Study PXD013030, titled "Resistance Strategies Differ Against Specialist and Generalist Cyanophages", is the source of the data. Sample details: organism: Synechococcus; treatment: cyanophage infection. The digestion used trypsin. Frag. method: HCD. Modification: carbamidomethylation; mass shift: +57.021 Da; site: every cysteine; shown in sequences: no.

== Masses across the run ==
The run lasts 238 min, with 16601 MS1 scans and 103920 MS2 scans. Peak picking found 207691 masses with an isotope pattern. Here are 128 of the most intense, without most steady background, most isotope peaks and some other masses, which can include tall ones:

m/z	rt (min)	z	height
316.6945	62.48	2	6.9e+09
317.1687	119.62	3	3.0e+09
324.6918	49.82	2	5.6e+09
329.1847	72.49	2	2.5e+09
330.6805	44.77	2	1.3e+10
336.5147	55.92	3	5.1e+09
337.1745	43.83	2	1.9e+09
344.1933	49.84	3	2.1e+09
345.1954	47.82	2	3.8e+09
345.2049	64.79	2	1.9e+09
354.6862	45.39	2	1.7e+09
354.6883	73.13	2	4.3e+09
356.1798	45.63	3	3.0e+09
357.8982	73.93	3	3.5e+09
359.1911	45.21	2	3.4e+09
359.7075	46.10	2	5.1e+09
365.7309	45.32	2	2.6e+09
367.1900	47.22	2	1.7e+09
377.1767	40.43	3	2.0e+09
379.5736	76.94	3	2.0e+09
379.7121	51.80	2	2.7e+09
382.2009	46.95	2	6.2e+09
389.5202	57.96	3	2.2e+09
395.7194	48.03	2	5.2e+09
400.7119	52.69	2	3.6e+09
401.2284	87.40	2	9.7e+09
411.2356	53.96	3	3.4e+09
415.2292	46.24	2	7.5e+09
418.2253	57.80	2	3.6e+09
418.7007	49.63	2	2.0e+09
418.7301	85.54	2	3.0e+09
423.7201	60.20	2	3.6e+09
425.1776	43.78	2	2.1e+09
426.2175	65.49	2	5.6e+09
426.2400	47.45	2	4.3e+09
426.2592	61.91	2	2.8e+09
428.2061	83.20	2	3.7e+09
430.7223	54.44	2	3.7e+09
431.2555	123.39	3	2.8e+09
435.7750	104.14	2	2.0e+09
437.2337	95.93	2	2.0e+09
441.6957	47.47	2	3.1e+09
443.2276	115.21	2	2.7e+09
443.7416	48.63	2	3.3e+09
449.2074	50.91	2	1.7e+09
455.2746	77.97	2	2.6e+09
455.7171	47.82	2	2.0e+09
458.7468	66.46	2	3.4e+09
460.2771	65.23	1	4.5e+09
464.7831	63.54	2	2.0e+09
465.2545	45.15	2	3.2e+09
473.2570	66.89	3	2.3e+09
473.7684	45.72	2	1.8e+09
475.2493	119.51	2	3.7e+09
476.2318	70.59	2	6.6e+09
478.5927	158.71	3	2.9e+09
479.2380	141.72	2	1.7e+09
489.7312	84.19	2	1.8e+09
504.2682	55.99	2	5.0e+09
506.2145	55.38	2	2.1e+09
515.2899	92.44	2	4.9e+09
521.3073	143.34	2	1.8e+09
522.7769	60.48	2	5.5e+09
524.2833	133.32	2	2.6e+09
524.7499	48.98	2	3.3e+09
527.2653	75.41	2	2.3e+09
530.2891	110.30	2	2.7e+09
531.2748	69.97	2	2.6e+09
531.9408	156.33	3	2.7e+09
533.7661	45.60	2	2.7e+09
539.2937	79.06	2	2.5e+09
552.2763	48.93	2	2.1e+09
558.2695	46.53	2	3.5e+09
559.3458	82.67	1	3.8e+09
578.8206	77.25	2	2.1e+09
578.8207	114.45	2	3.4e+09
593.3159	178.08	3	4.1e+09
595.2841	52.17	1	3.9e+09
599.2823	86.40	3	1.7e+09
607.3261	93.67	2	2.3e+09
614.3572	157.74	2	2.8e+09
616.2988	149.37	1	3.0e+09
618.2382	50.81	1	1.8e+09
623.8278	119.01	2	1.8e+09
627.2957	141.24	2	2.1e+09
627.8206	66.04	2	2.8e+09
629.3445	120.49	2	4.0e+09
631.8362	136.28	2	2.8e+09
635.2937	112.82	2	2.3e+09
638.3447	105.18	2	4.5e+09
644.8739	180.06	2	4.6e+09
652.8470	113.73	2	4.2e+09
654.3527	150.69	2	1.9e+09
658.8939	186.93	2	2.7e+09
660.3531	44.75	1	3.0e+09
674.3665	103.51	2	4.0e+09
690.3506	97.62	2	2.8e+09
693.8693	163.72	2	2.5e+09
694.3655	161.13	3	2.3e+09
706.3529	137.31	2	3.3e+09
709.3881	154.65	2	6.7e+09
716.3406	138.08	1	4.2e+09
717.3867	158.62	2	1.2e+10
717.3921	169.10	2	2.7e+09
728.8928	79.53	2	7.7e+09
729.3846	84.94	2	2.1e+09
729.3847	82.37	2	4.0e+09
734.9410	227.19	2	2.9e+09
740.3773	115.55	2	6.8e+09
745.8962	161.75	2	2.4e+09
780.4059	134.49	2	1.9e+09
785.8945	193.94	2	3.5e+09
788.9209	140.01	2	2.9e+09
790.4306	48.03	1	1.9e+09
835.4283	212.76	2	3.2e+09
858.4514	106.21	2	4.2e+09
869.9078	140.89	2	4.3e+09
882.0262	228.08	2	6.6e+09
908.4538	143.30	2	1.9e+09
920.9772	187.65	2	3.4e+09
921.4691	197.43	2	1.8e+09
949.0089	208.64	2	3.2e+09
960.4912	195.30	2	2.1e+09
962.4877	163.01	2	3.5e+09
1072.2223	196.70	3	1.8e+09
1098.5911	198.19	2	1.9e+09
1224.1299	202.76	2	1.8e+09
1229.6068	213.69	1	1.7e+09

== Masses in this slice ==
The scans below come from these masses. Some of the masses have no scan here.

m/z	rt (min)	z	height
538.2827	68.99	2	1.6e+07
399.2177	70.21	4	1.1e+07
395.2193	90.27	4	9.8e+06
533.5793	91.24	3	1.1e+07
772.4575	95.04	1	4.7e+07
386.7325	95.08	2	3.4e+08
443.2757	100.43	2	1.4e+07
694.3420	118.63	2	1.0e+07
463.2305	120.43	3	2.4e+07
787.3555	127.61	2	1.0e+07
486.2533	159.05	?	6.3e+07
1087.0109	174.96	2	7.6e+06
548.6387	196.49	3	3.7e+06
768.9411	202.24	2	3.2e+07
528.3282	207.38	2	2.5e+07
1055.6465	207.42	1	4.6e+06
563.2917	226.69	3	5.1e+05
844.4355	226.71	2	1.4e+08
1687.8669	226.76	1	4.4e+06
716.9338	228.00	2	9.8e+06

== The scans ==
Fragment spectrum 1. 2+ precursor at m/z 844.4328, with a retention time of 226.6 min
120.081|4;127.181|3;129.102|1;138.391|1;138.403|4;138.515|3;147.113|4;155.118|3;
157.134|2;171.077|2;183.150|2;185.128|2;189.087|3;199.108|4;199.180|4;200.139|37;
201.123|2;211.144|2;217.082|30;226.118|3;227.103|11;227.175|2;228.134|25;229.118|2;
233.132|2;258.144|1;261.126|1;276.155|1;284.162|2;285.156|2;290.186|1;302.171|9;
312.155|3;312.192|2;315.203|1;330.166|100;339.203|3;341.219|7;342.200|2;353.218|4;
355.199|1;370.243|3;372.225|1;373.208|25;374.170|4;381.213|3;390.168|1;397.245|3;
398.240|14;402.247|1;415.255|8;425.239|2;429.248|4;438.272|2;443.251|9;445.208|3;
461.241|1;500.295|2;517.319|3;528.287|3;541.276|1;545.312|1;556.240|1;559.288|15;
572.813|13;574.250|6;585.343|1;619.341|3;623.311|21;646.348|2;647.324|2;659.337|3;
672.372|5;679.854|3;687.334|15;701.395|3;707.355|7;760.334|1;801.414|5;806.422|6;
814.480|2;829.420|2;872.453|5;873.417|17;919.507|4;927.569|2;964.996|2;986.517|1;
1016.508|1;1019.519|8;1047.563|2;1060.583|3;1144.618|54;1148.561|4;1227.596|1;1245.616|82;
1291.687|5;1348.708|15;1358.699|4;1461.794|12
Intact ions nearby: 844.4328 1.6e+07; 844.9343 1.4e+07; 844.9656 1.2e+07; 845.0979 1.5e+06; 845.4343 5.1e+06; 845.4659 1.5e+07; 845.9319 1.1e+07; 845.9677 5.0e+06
Fragment ions: 147.113: y1, 276.155: y2, 373.208: y3, 559.288: y4, 672.372: y5, 801.414: y6, 872.453: y7, 1019.519: y8, 1148.561: y9, 1245.616: y10, 623.311: y10²⁺, 1358.699: y11, 679.854: y11²⁺, 217.082: b2, 330.166: b3, 443.251: b4, 129.102: y1-H2O, 258.144: y2-H2O, 355.199: y3-H2O, 541.276: y4-H2O, 1227.596: y10-H2O, 312.155: b3-H2O, 425.239: b4-H2O, 189.087: a2, 302.171: a3, 415.255: a4, 183.150: LP-CO internal, 199.108: PE-CO internal, 199.180: LL-CO internal, 201.123: DL-CO internal, 211.144: LP internal, 227.103: PE internal, 227.175: LL internal, 229.118: DL internal, 342.200: DLL internal, 374.170: PEF internal, 445.208: PEFA internal, 461.241: FAEL internal, 574.250: PEFAE internal, 687.334: PEFAEL internal, 120.081: immonium F
Best candidate: TDLLPEFAELWPEK
Certainty: 99%
Other candidates: none in contention

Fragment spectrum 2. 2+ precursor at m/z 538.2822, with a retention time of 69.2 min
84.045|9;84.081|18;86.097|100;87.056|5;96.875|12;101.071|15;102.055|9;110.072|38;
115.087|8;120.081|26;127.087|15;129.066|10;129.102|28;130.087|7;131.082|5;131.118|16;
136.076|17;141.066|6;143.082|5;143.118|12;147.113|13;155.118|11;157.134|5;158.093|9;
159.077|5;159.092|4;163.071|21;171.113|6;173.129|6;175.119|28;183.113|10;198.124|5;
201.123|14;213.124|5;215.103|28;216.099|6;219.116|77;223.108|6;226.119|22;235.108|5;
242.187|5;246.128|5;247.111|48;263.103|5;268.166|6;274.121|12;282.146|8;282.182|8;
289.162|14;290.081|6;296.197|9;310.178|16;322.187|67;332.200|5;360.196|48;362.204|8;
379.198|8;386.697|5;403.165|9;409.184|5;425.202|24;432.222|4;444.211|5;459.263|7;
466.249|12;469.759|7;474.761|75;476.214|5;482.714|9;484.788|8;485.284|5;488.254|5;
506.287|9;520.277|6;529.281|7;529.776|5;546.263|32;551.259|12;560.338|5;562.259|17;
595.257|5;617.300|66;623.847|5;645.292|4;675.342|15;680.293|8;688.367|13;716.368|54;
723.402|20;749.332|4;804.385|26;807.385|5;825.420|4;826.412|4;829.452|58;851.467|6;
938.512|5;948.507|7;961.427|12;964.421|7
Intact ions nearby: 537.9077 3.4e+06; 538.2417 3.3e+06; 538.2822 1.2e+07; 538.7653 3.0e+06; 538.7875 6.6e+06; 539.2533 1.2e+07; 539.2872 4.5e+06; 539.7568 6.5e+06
Fragment ions: 175.119: y1, 546.263: y5, 617.300: y6, 716.368: y7, 829.452: y8, 247.111: b2, 360.196: b3, 459.263: b4, 158.093: y1-NH3, 183.113: b2-CH4SO, 296.197: b3-CH4SO, 219.116: a2, 332.200: a3, 506.287: prec-CH4SO²⁺, 529.281: prec-H2O²⁺, 84.045: immonium E-H2O, 86.097: immonium L/I, 87.056: immonium N, 102.055: immonium E
Best candidate: M[+15.9949]VLVAGANER
Certainty: 99%
Other candidates: none in contention

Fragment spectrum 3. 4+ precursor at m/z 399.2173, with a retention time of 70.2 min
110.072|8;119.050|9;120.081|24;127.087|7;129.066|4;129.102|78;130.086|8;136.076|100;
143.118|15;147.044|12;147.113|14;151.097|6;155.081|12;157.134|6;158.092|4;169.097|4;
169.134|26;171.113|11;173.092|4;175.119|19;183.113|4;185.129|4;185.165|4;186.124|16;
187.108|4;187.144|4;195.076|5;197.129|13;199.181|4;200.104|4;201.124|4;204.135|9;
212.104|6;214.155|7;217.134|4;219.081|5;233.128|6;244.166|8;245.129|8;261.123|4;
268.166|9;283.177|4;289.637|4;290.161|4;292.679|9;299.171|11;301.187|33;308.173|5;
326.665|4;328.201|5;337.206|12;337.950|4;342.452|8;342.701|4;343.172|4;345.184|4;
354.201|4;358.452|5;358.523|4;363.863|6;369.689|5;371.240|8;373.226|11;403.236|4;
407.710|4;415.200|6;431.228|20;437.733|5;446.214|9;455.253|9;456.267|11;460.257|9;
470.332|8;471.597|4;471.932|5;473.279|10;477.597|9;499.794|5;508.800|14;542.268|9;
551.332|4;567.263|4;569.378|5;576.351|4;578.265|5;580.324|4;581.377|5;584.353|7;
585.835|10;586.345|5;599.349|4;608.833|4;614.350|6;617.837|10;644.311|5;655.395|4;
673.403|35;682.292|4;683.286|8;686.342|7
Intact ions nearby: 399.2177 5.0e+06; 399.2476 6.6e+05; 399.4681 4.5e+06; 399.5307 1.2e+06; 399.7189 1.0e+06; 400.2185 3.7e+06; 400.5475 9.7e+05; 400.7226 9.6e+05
Fragment ions: 147.113: y1, 204.135: y2, 301.187: y3, 151.097: y3²⁺, 576.351: y5, 673.403: y6, 337.206: y6²⁺, 473.279: y9²⁺, 508.800: y10²⁺, 617.837: y12²⁺, 477.597: y14³⁺, 358.452: y14⁴⁺, 261.123: b2, 431.228: b4, 578.265: b5, 129.102: y1-H2O, 130.086: y1-NH3, 186.124: y2-H2O, 187.108: y2-NH3, 283.177: y3-H2O, 499.794: y10-H2O²⁺, 585.835: y12-CH4SO²⁺, 608.833: y12-H2O²⁺, 233.128: a2, 403.236: a4, 268.166: PVA internal, 373.226: KPF internal, 415.200: PVAM[+15.9949] internal, 120.081: immonium F, 136.076: immonium Y
Best candidate: YPVAM[+15.9949]ASGKPFKPGK
Certainty: 99%
Other candidates: none in contention

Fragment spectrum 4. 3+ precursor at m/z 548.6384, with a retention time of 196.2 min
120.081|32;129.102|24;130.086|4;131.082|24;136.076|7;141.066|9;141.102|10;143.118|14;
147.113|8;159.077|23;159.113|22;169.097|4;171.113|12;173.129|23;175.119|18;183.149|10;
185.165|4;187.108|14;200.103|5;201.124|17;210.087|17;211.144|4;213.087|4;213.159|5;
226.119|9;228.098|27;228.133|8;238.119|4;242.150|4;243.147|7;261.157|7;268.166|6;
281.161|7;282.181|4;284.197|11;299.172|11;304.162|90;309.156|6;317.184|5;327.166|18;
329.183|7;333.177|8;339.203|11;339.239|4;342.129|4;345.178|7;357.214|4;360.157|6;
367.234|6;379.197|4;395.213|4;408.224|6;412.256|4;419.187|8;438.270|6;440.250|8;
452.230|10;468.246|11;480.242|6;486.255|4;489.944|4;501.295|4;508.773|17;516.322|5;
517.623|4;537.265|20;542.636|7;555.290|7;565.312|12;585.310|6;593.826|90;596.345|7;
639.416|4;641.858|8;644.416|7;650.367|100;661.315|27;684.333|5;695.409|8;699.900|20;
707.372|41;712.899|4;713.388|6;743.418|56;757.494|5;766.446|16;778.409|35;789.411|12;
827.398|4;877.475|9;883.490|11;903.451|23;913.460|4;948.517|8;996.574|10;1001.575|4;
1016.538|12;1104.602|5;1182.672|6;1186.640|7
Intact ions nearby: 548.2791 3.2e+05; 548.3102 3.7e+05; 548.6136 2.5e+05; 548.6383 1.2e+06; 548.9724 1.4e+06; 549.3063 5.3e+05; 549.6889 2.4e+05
Fragment ions: 175.119: y1, 304.162: y2, 419.187: y3, 661.315: y5, 789.411: y6, 395.213: y6²⁺, 903.451: y7, 452.230: y7²⁺, 1016.538: y8, 508.773: y8²⁺, 565.312: y9²⁺, 1186.640: y10, 593.826: y10²⁺, 650.367: y11²⁺, 699.900: y12²⁺, 743.418: y13²⁺, 159.077: b2, 345.178: b4, 585.310: y10-NH3²⁺, 641.858: y11-NH3²⁺, 141.066: b2-H2O, 228.098: b3-H2O, 327.166: b4-H2O, 440.250: b5-H2O, 131.082: a2, 317.184: a4, 542.636: prec-H2O³⁺, 143.118: LG-CO internal, 159.113: SV-CO internal, 169.097: SV-H2O internal, 171.113: LG internal, 185.165: VL-CO internal, 187.108: SV internal, 213.159: VL internal, 228.133: LN internal, 243.147: NK internal, 284.197: LGL internal, 357.214: SVLG internal, 486.255: KLED internal
Best candidate: GTSVLGLLNKLEDER
Certainty: 99%
Other candidates: none in contention

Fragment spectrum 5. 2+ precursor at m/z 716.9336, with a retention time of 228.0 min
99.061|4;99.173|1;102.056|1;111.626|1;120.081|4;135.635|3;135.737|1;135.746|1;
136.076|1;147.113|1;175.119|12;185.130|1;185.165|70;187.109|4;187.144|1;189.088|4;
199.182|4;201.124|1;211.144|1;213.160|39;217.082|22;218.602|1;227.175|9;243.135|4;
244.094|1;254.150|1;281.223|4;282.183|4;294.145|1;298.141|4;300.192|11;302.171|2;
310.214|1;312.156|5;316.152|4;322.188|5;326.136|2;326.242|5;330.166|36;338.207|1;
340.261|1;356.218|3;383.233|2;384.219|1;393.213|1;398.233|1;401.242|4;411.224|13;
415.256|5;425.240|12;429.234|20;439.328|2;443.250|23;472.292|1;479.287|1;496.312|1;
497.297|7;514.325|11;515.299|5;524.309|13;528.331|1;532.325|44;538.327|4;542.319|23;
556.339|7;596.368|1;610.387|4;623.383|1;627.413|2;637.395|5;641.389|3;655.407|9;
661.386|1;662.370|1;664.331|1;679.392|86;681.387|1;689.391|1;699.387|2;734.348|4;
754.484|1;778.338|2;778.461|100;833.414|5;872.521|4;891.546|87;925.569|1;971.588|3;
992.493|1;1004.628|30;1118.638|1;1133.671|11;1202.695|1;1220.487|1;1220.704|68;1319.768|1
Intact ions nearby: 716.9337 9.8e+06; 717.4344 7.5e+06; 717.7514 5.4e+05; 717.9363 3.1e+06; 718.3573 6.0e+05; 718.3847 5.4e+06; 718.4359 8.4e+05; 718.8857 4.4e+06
Fragment ions: 175.119: y1, 322.188: y2, 532.325: y4, 679.392: y5, 778.461: y6, 891.546: y7, 1004.628: y8, 1133.671: y9, 1220.704: y10, 1319.768: y11, 213.160: b2, 300.192: b3, 429.234: b4, 542.319: b5, 655.407: b6, 515.299: y4-NH3, 662.370: y5-NH3, 1202.695: y10-H2O, 282.183: b3-H2O, 411.224: b4-H2O, 524.309: b5-H2O, 637.395: b6-H2O, 185.165: a2, 401.242: a4, 514.325: a5, 187.109: VS internal, 189.088: SE-CO internal, 199.182: LL-CO internal, 211.144: PL internal, 217.082: SE internal, 227.175: LL internal, 243.135: EL internal, 298.141: VSE-H2O internal, 312.156: SEL-H2O internal, 316.152: VSE internal, 326.242: LLV internal, 330.166: SEL internal, 338.207: ELL-H2O internal, 356.218: ELL internal, 443.250: SELL internal, 102.056: immonium E, 120.081: immonium F
Best candidate: LVSELLVFPLFR
Certainty: 99%
Other candidates: none in contention

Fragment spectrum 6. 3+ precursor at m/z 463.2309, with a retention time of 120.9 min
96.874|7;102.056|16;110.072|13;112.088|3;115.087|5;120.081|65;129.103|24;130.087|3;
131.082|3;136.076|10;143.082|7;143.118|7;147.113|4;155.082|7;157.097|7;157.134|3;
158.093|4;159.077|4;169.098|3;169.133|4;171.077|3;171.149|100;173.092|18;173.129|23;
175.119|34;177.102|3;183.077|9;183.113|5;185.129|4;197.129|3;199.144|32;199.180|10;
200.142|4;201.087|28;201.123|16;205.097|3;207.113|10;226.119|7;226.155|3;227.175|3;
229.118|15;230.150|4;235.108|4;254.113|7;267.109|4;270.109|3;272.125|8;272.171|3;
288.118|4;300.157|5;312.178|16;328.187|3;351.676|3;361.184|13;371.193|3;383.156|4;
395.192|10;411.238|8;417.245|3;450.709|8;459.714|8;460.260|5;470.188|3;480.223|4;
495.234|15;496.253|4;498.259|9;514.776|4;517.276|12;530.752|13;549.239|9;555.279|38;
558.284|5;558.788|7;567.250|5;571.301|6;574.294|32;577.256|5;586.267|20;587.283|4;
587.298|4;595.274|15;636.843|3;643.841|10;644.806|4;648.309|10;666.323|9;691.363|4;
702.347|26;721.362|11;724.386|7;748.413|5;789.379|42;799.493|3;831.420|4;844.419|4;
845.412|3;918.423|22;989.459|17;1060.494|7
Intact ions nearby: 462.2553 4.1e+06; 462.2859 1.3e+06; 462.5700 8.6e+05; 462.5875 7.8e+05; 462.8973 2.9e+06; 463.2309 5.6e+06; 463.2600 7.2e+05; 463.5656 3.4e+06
Fragment ions: 175.119: y1, 312.178: y2, 498.259: y3, 555.279: y4, 702.347: y5, 351.676: y5²⁺, 789.379: y6, 395.192: y6²⁺, 918.423: y7, 459.714: y7²⁺, 989.459: y8, 495.234: y8²⁺, 1060.494: y9, 530.752: y9²⁺, 595.274: y10²⁺, 644.806: y11²⁺, 199.144: b2, 328.187: b3, 158.093: y1-NH3, 450.709: y7-H2O²⁺, 586.267: y10-H2O²⁺, 171.149: a2, 115.087: AA-CO internal, 143.082: AA internal, 173.092: EA-CO internal, 177.102: FG-CO internal, 183.077: EA-H2O internal, 201.087: EA internal, 201.123: VE-CO internal, 205.097: FG internal, 207.113: SF-CO internal, 229.118: VE internal, 235.108: SF internal, 254.113: EAA-H2O internal, 270.109: AES-H2O internal, 272.125: EAA internal, 288.118: AES internal, 300.157: VEA internal, 371.193: VEAA internal, 102.056: immonium E, 110.072: immonium H, 112.088: immonium R-NH3, 120.081: immonium F
Best candidate: VVEAAESFGWHR
Certainty: 99%
Other candidates: none in contention

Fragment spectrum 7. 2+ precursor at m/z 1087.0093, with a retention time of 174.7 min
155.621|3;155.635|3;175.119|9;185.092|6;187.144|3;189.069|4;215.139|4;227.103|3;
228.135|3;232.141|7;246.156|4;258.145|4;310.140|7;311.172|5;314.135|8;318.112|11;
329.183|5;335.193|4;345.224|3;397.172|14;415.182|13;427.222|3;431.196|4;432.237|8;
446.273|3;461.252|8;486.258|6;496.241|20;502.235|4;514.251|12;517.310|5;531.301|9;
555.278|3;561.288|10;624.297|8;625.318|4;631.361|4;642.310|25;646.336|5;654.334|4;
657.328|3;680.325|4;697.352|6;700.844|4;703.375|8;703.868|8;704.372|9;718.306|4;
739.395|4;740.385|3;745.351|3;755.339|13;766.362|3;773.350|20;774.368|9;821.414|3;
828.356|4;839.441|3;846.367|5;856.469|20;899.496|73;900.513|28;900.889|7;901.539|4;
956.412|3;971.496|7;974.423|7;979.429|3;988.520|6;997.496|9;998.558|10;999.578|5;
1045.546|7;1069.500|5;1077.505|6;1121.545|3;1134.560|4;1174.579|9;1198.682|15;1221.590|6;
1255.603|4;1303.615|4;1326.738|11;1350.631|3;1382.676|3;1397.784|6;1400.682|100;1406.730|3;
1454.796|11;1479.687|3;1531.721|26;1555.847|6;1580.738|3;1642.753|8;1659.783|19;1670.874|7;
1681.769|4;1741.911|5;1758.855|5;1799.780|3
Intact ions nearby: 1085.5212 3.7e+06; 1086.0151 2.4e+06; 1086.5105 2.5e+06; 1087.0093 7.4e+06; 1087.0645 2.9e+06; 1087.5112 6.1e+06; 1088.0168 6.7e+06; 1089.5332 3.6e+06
Fragment ions: 175.119: y1, 246.156: y2, 432.237: y3, 531.301: y4, 646.336: y5, 988.520: y8, 1174.579: y10, 1400.682: y12, 700.844: y12²⁺, 1531.721: y13, 766.362: y13²⁺, 1659.783: y14, 1758.855: y15, 185.092: b2, 314.135: b3, 415.182: b4, 514.251: b5, 642.310: b6, 773.350: b7, 971.496: y8-NH3, 1382.676: y12-H2O, 397.172: b4-H2O, 496.241: b5-H2O, 624.297: b6-H2O, 755.339: b7-H2O, 486.258: a5, 745.351: a7, 187.144: TI-CO internal, 215.139: TI internal, 227.103: PE internal, 228.135: VQ internal, 311.172: TVQ-H2O internal, 329.183: TVQ internal, 427.222: PETV internal, 555.278: PETVQ internal
Best candidate: SPETVQMPEGETIQDVWAR
Certainty: 90%
Other candidates: none in contention
Probably co-isolated: ASVDPAKAEQPVNVAVTTEESYDPQGLWQK, charge 3, m/z 1086.54; its peaks: 258.145: b3, 461.252: y3, 631.361: y5, 856.469: y7, 997.496: b10, 1134.560: y9, 1221.590: y10, 1350.631: y11, 1406.730: b14, 1681.769: y14

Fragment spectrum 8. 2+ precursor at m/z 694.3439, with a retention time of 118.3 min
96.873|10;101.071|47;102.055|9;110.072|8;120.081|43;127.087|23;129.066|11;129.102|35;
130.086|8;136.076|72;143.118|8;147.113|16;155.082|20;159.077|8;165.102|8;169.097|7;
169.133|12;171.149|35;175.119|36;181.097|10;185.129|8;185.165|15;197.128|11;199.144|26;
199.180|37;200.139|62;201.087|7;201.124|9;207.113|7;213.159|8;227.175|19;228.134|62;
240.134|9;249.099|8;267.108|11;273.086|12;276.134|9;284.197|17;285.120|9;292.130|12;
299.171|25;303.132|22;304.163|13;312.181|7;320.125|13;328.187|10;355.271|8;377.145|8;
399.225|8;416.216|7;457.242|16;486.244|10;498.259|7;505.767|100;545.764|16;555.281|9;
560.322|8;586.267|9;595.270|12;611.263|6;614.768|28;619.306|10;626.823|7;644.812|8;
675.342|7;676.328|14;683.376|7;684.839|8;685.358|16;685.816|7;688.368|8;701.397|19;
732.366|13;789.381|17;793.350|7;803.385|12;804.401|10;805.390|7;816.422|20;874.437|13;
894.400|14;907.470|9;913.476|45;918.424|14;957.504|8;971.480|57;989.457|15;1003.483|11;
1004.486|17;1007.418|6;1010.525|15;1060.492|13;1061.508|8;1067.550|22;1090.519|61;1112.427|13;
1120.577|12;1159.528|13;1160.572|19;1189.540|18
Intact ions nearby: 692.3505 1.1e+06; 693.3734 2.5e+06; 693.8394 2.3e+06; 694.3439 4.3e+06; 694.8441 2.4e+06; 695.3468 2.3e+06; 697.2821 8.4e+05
Same neutral mass as scan 6, at another charge, but 3 min earlier. Shared peaks include scan 6's y3, y4, y6, y7, y8, y9, y10²⁺ and y11²⁺.
Fragment ions: 175.119: y1, 312.181: y2, 498.259: y3, 555.281: y4, 789.381: y6, 918.424: y7, 989.457: y8, 1060.492: y9, 1189.540: y10, 595.270: y10²⁺, 644.812: y11²⁺, 199.144: b2, 328.187: b3, 399.225: b4, 586.267: y10-H2O²⁺, 171.149: a2, 102.055: immonium E, 110.072: immonium H, 120.081: immonium F
Best candidate: VVEAAESFGWHR
Certainty: 99%
Other candidates: none in contention

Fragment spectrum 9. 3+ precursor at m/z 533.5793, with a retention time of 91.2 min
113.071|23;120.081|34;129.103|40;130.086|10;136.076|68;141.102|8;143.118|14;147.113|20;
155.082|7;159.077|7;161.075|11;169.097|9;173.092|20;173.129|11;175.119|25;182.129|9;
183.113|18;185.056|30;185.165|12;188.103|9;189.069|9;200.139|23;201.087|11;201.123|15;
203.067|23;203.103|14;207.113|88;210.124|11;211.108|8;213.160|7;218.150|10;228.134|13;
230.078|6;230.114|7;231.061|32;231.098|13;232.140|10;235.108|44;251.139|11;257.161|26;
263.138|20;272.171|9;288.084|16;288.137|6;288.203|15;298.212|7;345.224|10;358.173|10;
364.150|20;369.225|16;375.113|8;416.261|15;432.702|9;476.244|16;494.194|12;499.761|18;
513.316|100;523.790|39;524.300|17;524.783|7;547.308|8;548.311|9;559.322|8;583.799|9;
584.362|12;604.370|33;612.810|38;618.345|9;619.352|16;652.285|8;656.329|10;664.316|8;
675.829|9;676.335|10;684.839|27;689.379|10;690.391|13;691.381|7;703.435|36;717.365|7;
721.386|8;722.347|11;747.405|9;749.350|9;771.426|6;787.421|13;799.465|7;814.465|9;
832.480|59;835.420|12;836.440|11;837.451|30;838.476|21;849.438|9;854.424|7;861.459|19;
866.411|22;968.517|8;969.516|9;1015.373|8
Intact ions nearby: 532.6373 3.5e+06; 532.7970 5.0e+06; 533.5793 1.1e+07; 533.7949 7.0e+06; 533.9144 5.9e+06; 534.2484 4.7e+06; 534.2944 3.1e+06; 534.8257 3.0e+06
Fragment ions: 175.119: y1, 232.140: y2, 345.224: y3, 416.261: y4, 513.316: y5, 257.161: y5²⁺, 747.405: y7, 861.459: y8, 499.761: y9²⁺, 612.810: y11²⁺, 656.329: y12²⁺, 684.839: y13²⁺, 231.061: b2, 288.084: b3, 375.113: b4, 1015.373: b9, 675.829: y13-H2O²⁺, 203.067: a2, 136.076: immonium Y, 676.335: y13-H2O²⁺+i
Best candidate: DDGSPEHNYAPAIGR
Certainty: 99%
Other candidates: none in contention

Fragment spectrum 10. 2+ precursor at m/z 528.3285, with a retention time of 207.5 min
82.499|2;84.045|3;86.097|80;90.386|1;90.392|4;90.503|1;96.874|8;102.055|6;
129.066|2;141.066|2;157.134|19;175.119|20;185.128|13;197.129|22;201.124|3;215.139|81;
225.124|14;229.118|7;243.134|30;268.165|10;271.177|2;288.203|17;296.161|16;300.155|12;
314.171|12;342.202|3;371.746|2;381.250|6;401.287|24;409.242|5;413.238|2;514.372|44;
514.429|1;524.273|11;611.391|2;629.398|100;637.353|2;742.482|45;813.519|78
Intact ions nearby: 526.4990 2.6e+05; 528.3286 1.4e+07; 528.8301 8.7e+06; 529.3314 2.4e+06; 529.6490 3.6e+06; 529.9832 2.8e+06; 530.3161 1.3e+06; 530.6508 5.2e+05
Fragment ions: 175.119: y1, 288.203: y2, 401.287: y3, 514.372: y4, 629.398: y5, 742.482: y6, 371.746: y6²⁺, 813.519: y7, 243.134: b2, 314.171: b3, 271.177: y2-NH3, 611.391: y5-H2O, 225.124: b2-H2O, 296.161: b3-H2O, 409.242: b4-H2O, 524.273: b5-H2O, 637.353: b6-H2O, 102.055: a1, 215.139: a2, 157.134: LA-CO internal, 185.128: LA internal, 201.124: LD-CO internal, 229.118: LD internal, 300.155: ALD internal, 342.202: LDL internal, 413.238: LALD internal, 84.045: immonium E-H2O, 86.097: immonium L/I
Best candidate: ELALDLLLR
Certainty: 99%
Other candidates: none in contention

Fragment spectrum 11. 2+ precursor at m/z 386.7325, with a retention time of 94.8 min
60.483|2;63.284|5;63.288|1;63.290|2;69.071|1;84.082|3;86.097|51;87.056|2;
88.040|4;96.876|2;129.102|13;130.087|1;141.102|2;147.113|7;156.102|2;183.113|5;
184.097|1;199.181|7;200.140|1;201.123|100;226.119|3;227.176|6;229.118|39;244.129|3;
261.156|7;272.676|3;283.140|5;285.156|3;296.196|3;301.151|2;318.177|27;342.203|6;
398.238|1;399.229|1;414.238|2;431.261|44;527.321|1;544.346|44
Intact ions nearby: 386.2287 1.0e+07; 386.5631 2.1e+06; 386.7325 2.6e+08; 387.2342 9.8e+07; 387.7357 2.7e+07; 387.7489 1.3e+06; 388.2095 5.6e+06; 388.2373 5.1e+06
Fragment ions: 147.113: y1, 261.156: y2, 318.177: y3, 431.261: y4, 544.346: y5, 272.676: y5²⁺, 229.118: b2, 342.203: b3, 129.102: y1-H2O, 130.087: y1-NH3, 244.129: y2-NH3, 301.151: y3-NH3, 414.238: y4-NH3, 527.321: y5-NH3, 88.040: a1, 201.123: a2, 199.181: LI-CO internal, 227.176: LI internal, 285.156: LGN internal, 398.238: ILGN internal, 84.082: immonium K-NH3, 86.097: immonium L/I, 87.056: immonium N
Best candidate: DLILGNK
Certainty: 99%
Other candidates: none in contention

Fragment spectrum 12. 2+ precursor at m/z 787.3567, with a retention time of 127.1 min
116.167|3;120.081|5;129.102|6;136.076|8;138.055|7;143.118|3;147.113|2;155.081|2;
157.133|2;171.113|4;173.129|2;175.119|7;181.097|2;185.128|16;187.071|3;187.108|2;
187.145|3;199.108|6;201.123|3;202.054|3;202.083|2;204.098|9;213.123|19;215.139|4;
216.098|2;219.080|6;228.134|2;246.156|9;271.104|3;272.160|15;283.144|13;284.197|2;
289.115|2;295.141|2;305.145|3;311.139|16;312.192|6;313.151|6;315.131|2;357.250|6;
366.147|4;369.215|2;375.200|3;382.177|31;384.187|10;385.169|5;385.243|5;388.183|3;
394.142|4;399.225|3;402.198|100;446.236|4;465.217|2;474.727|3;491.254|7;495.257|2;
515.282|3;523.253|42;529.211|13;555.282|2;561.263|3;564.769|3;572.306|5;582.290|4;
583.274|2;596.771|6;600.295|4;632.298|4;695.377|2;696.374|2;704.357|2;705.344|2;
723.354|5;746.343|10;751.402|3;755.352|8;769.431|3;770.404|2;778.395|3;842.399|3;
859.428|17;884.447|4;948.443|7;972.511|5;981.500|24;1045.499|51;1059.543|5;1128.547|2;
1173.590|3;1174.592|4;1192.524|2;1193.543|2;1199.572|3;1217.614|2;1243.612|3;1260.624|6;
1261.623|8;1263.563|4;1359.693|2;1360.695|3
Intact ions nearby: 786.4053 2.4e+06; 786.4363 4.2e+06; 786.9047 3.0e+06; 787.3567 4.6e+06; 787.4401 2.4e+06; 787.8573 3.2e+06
Fragment ions: 175.119: y1, 246.156: y2, 375.200: y3, 704.357: y6, 948.443: y8, 474.727: y8²⁺, 1045.499: y9, 523.253: y9²⁺, 1192.524: y10, 596.771: y10²⁺, 1263.563: y11, 311.139: b2, 382.177: b3, 529.211: b4, 600.295: y5-NH3, 884.447: y8-CH4SO, 981.500: y9-CH4SO, 491.254: y9-CH4SO²⁺, 564.769: y10-CH4SO²⁺, 1199.572: y11-CH4SO, 465.217: b4-CH4SO, 283.144: a2, 755.352: prec-CH4SO²⁺, 366.147: FAM[+15.9949] internal, 120.081: immonium F, 136.076: immonium Y
Best candidate: YFAM[+15.9949]PPM[+15.9949]SLEEAR
Certainty: 99%
Other candidates: none in contention

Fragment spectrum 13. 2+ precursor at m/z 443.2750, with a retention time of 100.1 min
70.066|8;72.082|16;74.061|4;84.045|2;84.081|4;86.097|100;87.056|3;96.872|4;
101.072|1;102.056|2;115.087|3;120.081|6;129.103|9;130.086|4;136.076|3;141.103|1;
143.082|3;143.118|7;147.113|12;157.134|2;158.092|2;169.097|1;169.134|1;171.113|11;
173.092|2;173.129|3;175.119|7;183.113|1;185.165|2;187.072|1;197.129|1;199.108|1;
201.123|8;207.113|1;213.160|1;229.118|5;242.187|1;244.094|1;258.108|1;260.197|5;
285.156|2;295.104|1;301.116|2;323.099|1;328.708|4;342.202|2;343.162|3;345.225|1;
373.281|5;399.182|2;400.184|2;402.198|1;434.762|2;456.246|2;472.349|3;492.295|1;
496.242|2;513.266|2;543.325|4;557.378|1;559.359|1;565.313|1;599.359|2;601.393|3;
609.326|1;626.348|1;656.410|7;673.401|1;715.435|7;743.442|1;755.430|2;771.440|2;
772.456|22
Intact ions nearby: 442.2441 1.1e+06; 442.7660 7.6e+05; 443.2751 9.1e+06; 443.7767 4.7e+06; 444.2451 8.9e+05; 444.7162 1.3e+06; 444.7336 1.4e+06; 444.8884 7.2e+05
Fragment ions: 147.113: y1, 260.197: y2, 373.281: y3, 472.349: y4, 601.393: y5, 715.435: y6, 772.456: y7, 171.113: b2, 285.156: b3, 513.266: b5, 626.348: b6, 129.103: y1-H2O, 130.086: y1-NH3, 242.187: y2-H2O, 755.430: y7-NH3, 496.242: b5-NH3, 609.326: b6-NH3, 143.118: a2, 434.762: prec-NH3²⁺, 185.165: VL-CO internal, 201.123: EV-CO internal, 213.160: VL internal, 229.118: EV internal, 244.094: NE internal, 301.116: GNE internal, 342.202: EVL internal, 343.162: NEV internal, 400.184: GNEV internal, 456.246: NEVL internal, 72.082: immonium V, 84.045: immonium E-H2O, 84.081: immonium K-NH3, 86.097: immonium L/I, 87.056: immonium N, 102.056: immonium E
Best candidate: LGNEVLLK
Certainty: 99%
Other candidates: none in contention

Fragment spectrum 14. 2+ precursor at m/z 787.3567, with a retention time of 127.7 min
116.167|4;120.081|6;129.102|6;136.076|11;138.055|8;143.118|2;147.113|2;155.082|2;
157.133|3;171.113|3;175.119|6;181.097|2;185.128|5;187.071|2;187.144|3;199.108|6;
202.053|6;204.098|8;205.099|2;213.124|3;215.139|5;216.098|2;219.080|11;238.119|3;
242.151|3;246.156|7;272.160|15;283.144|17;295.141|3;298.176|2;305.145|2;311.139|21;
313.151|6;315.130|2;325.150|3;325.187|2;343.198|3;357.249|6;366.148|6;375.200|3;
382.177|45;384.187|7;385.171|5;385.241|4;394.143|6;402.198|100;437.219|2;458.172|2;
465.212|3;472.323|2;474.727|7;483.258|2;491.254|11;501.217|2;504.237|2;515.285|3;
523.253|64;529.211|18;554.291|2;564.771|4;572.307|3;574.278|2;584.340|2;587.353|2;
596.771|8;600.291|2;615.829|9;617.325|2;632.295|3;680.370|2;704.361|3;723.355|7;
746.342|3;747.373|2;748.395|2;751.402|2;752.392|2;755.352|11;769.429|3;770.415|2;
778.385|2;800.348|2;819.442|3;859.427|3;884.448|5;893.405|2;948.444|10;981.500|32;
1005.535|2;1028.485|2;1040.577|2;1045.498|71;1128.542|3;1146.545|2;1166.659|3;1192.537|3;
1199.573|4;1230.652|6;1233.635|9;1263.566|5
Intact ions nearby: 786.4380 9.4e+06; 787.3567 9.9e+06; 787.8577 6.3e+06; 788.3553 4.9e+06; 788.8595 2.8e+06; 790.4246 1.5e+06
Same precursor as scan 12. Shared peaks include that scan's y6, y8, y8²⁺, y9, y9²⁺, y10, y10²⁺ and y11.
Fragment ions: 175.119: y1, 246.156: y2, 375.200: y3, 504.237: y4, 617.325: y5, 704.361: y6, 948.444: y8, 474.727: y8²⁺, 1045.498: y9, 523.253: y9²⁺, 1192.537: y10, 596.771: y10²⁺, 1263.566: y11, 632.295: y11²⁺, 311.139: b2, 382.177: b3, 529.211: b4, 884.448: y8-CH4SO, 981.500: y9-CH4SO, 491.254: y9-CH4SO²⁺, 1128.542: y10-CH4SO, 564.771: y10-CH4SO²⁺, 1199.573: y11-CH4SO, 600.291: y11-CH4SO²⁺, 465.212: b4-CH4SO, 283.144: a2, 501.217: a4, 755.352: prec-CH4SO²⁺, 219.080: AM[+15.9949] internal, 366.148: FAM[+15.9949] internal, 120.081: immonium F, 136.076: immonium Y
Best candidate: YFAM[+15.9949]PPM[+15.9949]SLEEAR
Certainty: 99%
Other candidates: none in contention

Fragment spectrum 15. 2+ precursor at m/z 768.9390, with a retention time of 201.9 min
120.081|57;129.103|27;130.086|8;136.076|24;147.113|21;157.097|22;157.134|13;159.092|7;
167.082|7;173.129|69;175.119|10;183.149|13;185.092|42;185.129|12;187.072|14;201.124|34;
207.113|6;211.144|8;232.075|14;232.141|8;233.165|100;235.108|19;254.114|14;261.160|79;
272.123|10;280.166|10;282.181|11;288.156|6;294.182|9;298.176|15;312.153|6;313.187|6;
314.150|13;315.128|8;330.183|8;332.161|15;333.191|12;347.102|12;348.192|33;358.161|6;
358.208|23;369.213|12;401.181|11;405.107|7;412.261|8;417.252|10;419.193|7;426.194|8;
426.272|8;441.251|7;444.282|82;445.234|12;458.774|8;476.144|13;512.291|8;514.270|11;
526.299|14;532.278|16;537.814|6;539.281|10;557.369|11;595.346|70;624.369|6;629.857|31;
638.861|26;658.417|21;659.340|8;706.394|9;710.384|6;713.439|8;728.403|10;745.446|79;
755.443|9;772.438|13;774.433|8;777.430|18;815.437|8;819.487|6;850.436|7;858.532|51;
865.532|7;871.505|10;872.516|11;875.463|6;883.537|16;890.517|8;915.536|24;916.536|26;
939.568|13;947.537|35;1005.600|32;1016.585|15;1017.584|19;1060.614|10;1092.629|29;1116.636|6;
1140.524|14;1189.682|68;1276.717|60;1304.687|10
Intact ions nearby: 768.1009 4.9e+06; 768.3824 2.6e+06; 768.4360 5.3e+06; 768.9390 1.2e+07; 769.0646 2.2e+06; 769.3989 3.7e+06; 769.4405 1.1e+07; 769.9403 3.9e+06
Fragment ions: 147.113: y1, 444.282: y4, 557.369: y5, 658.417: y6, 745.446: y7, 858.532: y8, 1005.600: y9, 1092.629: y10, 1189.682: y11, 595.346: y11²⁺, 1276.717: y12, 638.861: y12²⁺, 261.160: b2, 348.192: b3, 532.278: b5, 129.103: y1-H2O, 130.086: y1-NH3, 426.272: y4-H2O, 537.814: y10-H2O²⁺, 629.857: y12-H2O²⁺, 330.183: b3-H2O, 514.270: b5-H2O, 233.165: a2, 157.097: SP-CO internal, 167.082: SP-H2O internal, 173.129: LS-CO internal, 183.149: LP-CO internal, 185.092: SP internal, 201.124: LS internal, 207.113: FS-CO internal, 211.144: LP internal, 235.108: FS internal, 254.114: SPS-H2O internal, 272.123: SPS internal, 280.166: PTV-H2O internal, 298.176: PTV internal, 314.150: FSP-H2O internal, 332.161: FSP internal, 419.193: FSPS internal, 120.081: immonium F
Best candidate: IFSPSFLSTLPTVK
Certainty: 99%
Other candidates: none in contention
Probably co-isolated: KM[+15.9949]ALQALVGEQVTPSMLNLLK, charge 3, m/z 767.43; its peaks: 772.438: b7, 871.505: b8, 915.536: y8, 1016.585: y9

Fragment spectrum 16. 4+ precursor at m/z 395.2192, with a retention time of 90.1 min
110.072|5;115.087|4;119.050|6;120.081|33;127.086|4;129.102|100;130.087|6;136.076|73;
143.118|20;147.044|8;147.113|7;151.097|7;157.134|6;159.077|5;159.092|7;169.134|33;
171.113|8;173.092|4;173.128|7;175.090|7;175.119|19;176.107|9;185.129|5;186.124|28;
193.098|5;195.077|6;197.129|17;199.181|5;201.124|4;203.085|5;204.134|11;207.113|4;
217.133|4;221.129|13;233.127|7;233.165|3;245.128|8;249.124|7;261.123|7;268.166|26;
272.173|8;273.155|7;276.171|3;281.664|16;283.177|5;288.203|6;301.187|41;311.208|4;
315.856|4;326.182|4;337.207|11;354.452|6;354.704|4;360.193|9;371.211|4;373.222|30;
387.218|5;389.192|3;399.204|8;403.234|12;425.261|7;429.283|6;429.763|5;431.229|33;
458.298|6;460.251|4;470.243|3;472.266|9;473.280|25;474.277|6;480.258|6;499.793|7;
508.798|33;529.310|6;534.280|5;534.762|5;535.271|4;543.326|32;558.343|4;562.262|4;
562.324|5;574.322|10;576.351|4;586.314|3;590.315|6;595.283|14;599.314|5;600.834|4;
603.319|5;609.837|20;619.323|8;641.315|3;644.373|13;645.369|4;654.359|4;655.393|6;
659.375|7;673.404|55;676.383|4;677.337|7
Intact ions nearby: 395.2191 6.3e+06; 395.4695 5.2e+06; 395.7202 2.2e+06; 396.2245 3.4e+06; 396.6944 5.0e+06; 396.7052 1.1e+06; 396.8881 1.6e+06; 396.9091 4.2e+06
Compared with scan 3, the neutral mass is about 15.99 Da lighter. The peaks in common include that scan's y2, y3, y3²⁺, y5, y6, y6²⁺, y9²⁺ and y10²⁺. Moved by the same mass, divided by the ion's charge: that scan's y12²⁺ to 609.837, y14³⁺ to 472.266, y14⁴⁺ to 354.452.
Fragment ions: 147.113: y1, 204.134: y2, 301.187: y3, 151.097: y3²⁺, 429.283: y4, 576.351: y5, 673.404: y6, 337.207: y6²⁺, 429.763: y8²⁺, 473.280: y9²⁺, 315.856: y9³⁺, 508.798: y10²⁺, 574.322: y11²⁺, 609.837: y12²⁺, 659.375: y13²⁺, 472.266: y14³⁺, 354.452: y14⁴⁺, 261.123: b2, 360.193: b3, 431.229: b4, 129.102: y1-H2O, 130.087: y1-NH3, 186.124: y2-H2O, 283.177: y3-H2O, 499.793: y10-H2O²⁺, 600.834: y12-H2O²⁺, 233.127: a2, 403.234: a4, 268.166: PVA internal, 273.155: SGK internal, 373.222: KPF internal, 399.204: PVAM internal, 470.243: PVAMA internal, 120.081: immonium F, 136.076: immonium Y, 354.704: y14⁴⁺+i
Best candidate: YPVAMASGKPFKPGK
Certainty: 99%
Other candidates: none in contention

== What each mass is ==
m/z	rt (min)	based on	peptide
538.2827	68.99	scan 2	M[+15.9949]VLVAGANER
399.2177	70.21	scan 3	YPVAM[+15.9949]ASGKPFKPGK
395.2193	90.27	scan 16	YPVAMASGKPFKPGK
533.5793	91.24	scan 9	DDGSPEHNYAPAIGR
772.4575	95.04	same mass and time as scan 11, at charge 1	DLILGNK
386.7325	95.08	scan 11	DLILGNK
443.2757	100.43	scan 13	LGNEVLLK
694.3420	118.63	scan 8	VVEAAESFGWHR
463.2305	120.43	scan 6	VVEAAESFGWHR
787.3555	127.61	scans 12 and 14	YFAM[+15.9949]PPM[+15.9949]SLEEAR
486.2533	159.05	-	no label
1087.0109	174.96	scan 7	SPETVQMPEGETIQDVWAR
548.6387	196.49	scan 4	GTSVLGLLNKLEDER
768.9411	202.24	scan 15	IFSPSFLSTLPTVK
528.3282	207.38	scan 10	ELALDLLLR
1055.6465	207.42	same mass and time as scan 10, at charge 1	ELALDLLLR
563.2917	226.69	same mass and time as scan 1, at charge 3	TDLLPEFAELWPEK
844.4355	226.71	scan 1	TDLLPEFAELWPEK
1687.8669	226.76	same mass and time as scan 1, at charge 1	TDLLPEFAELWPEK
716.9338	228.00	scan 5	LVSELLVFPLFR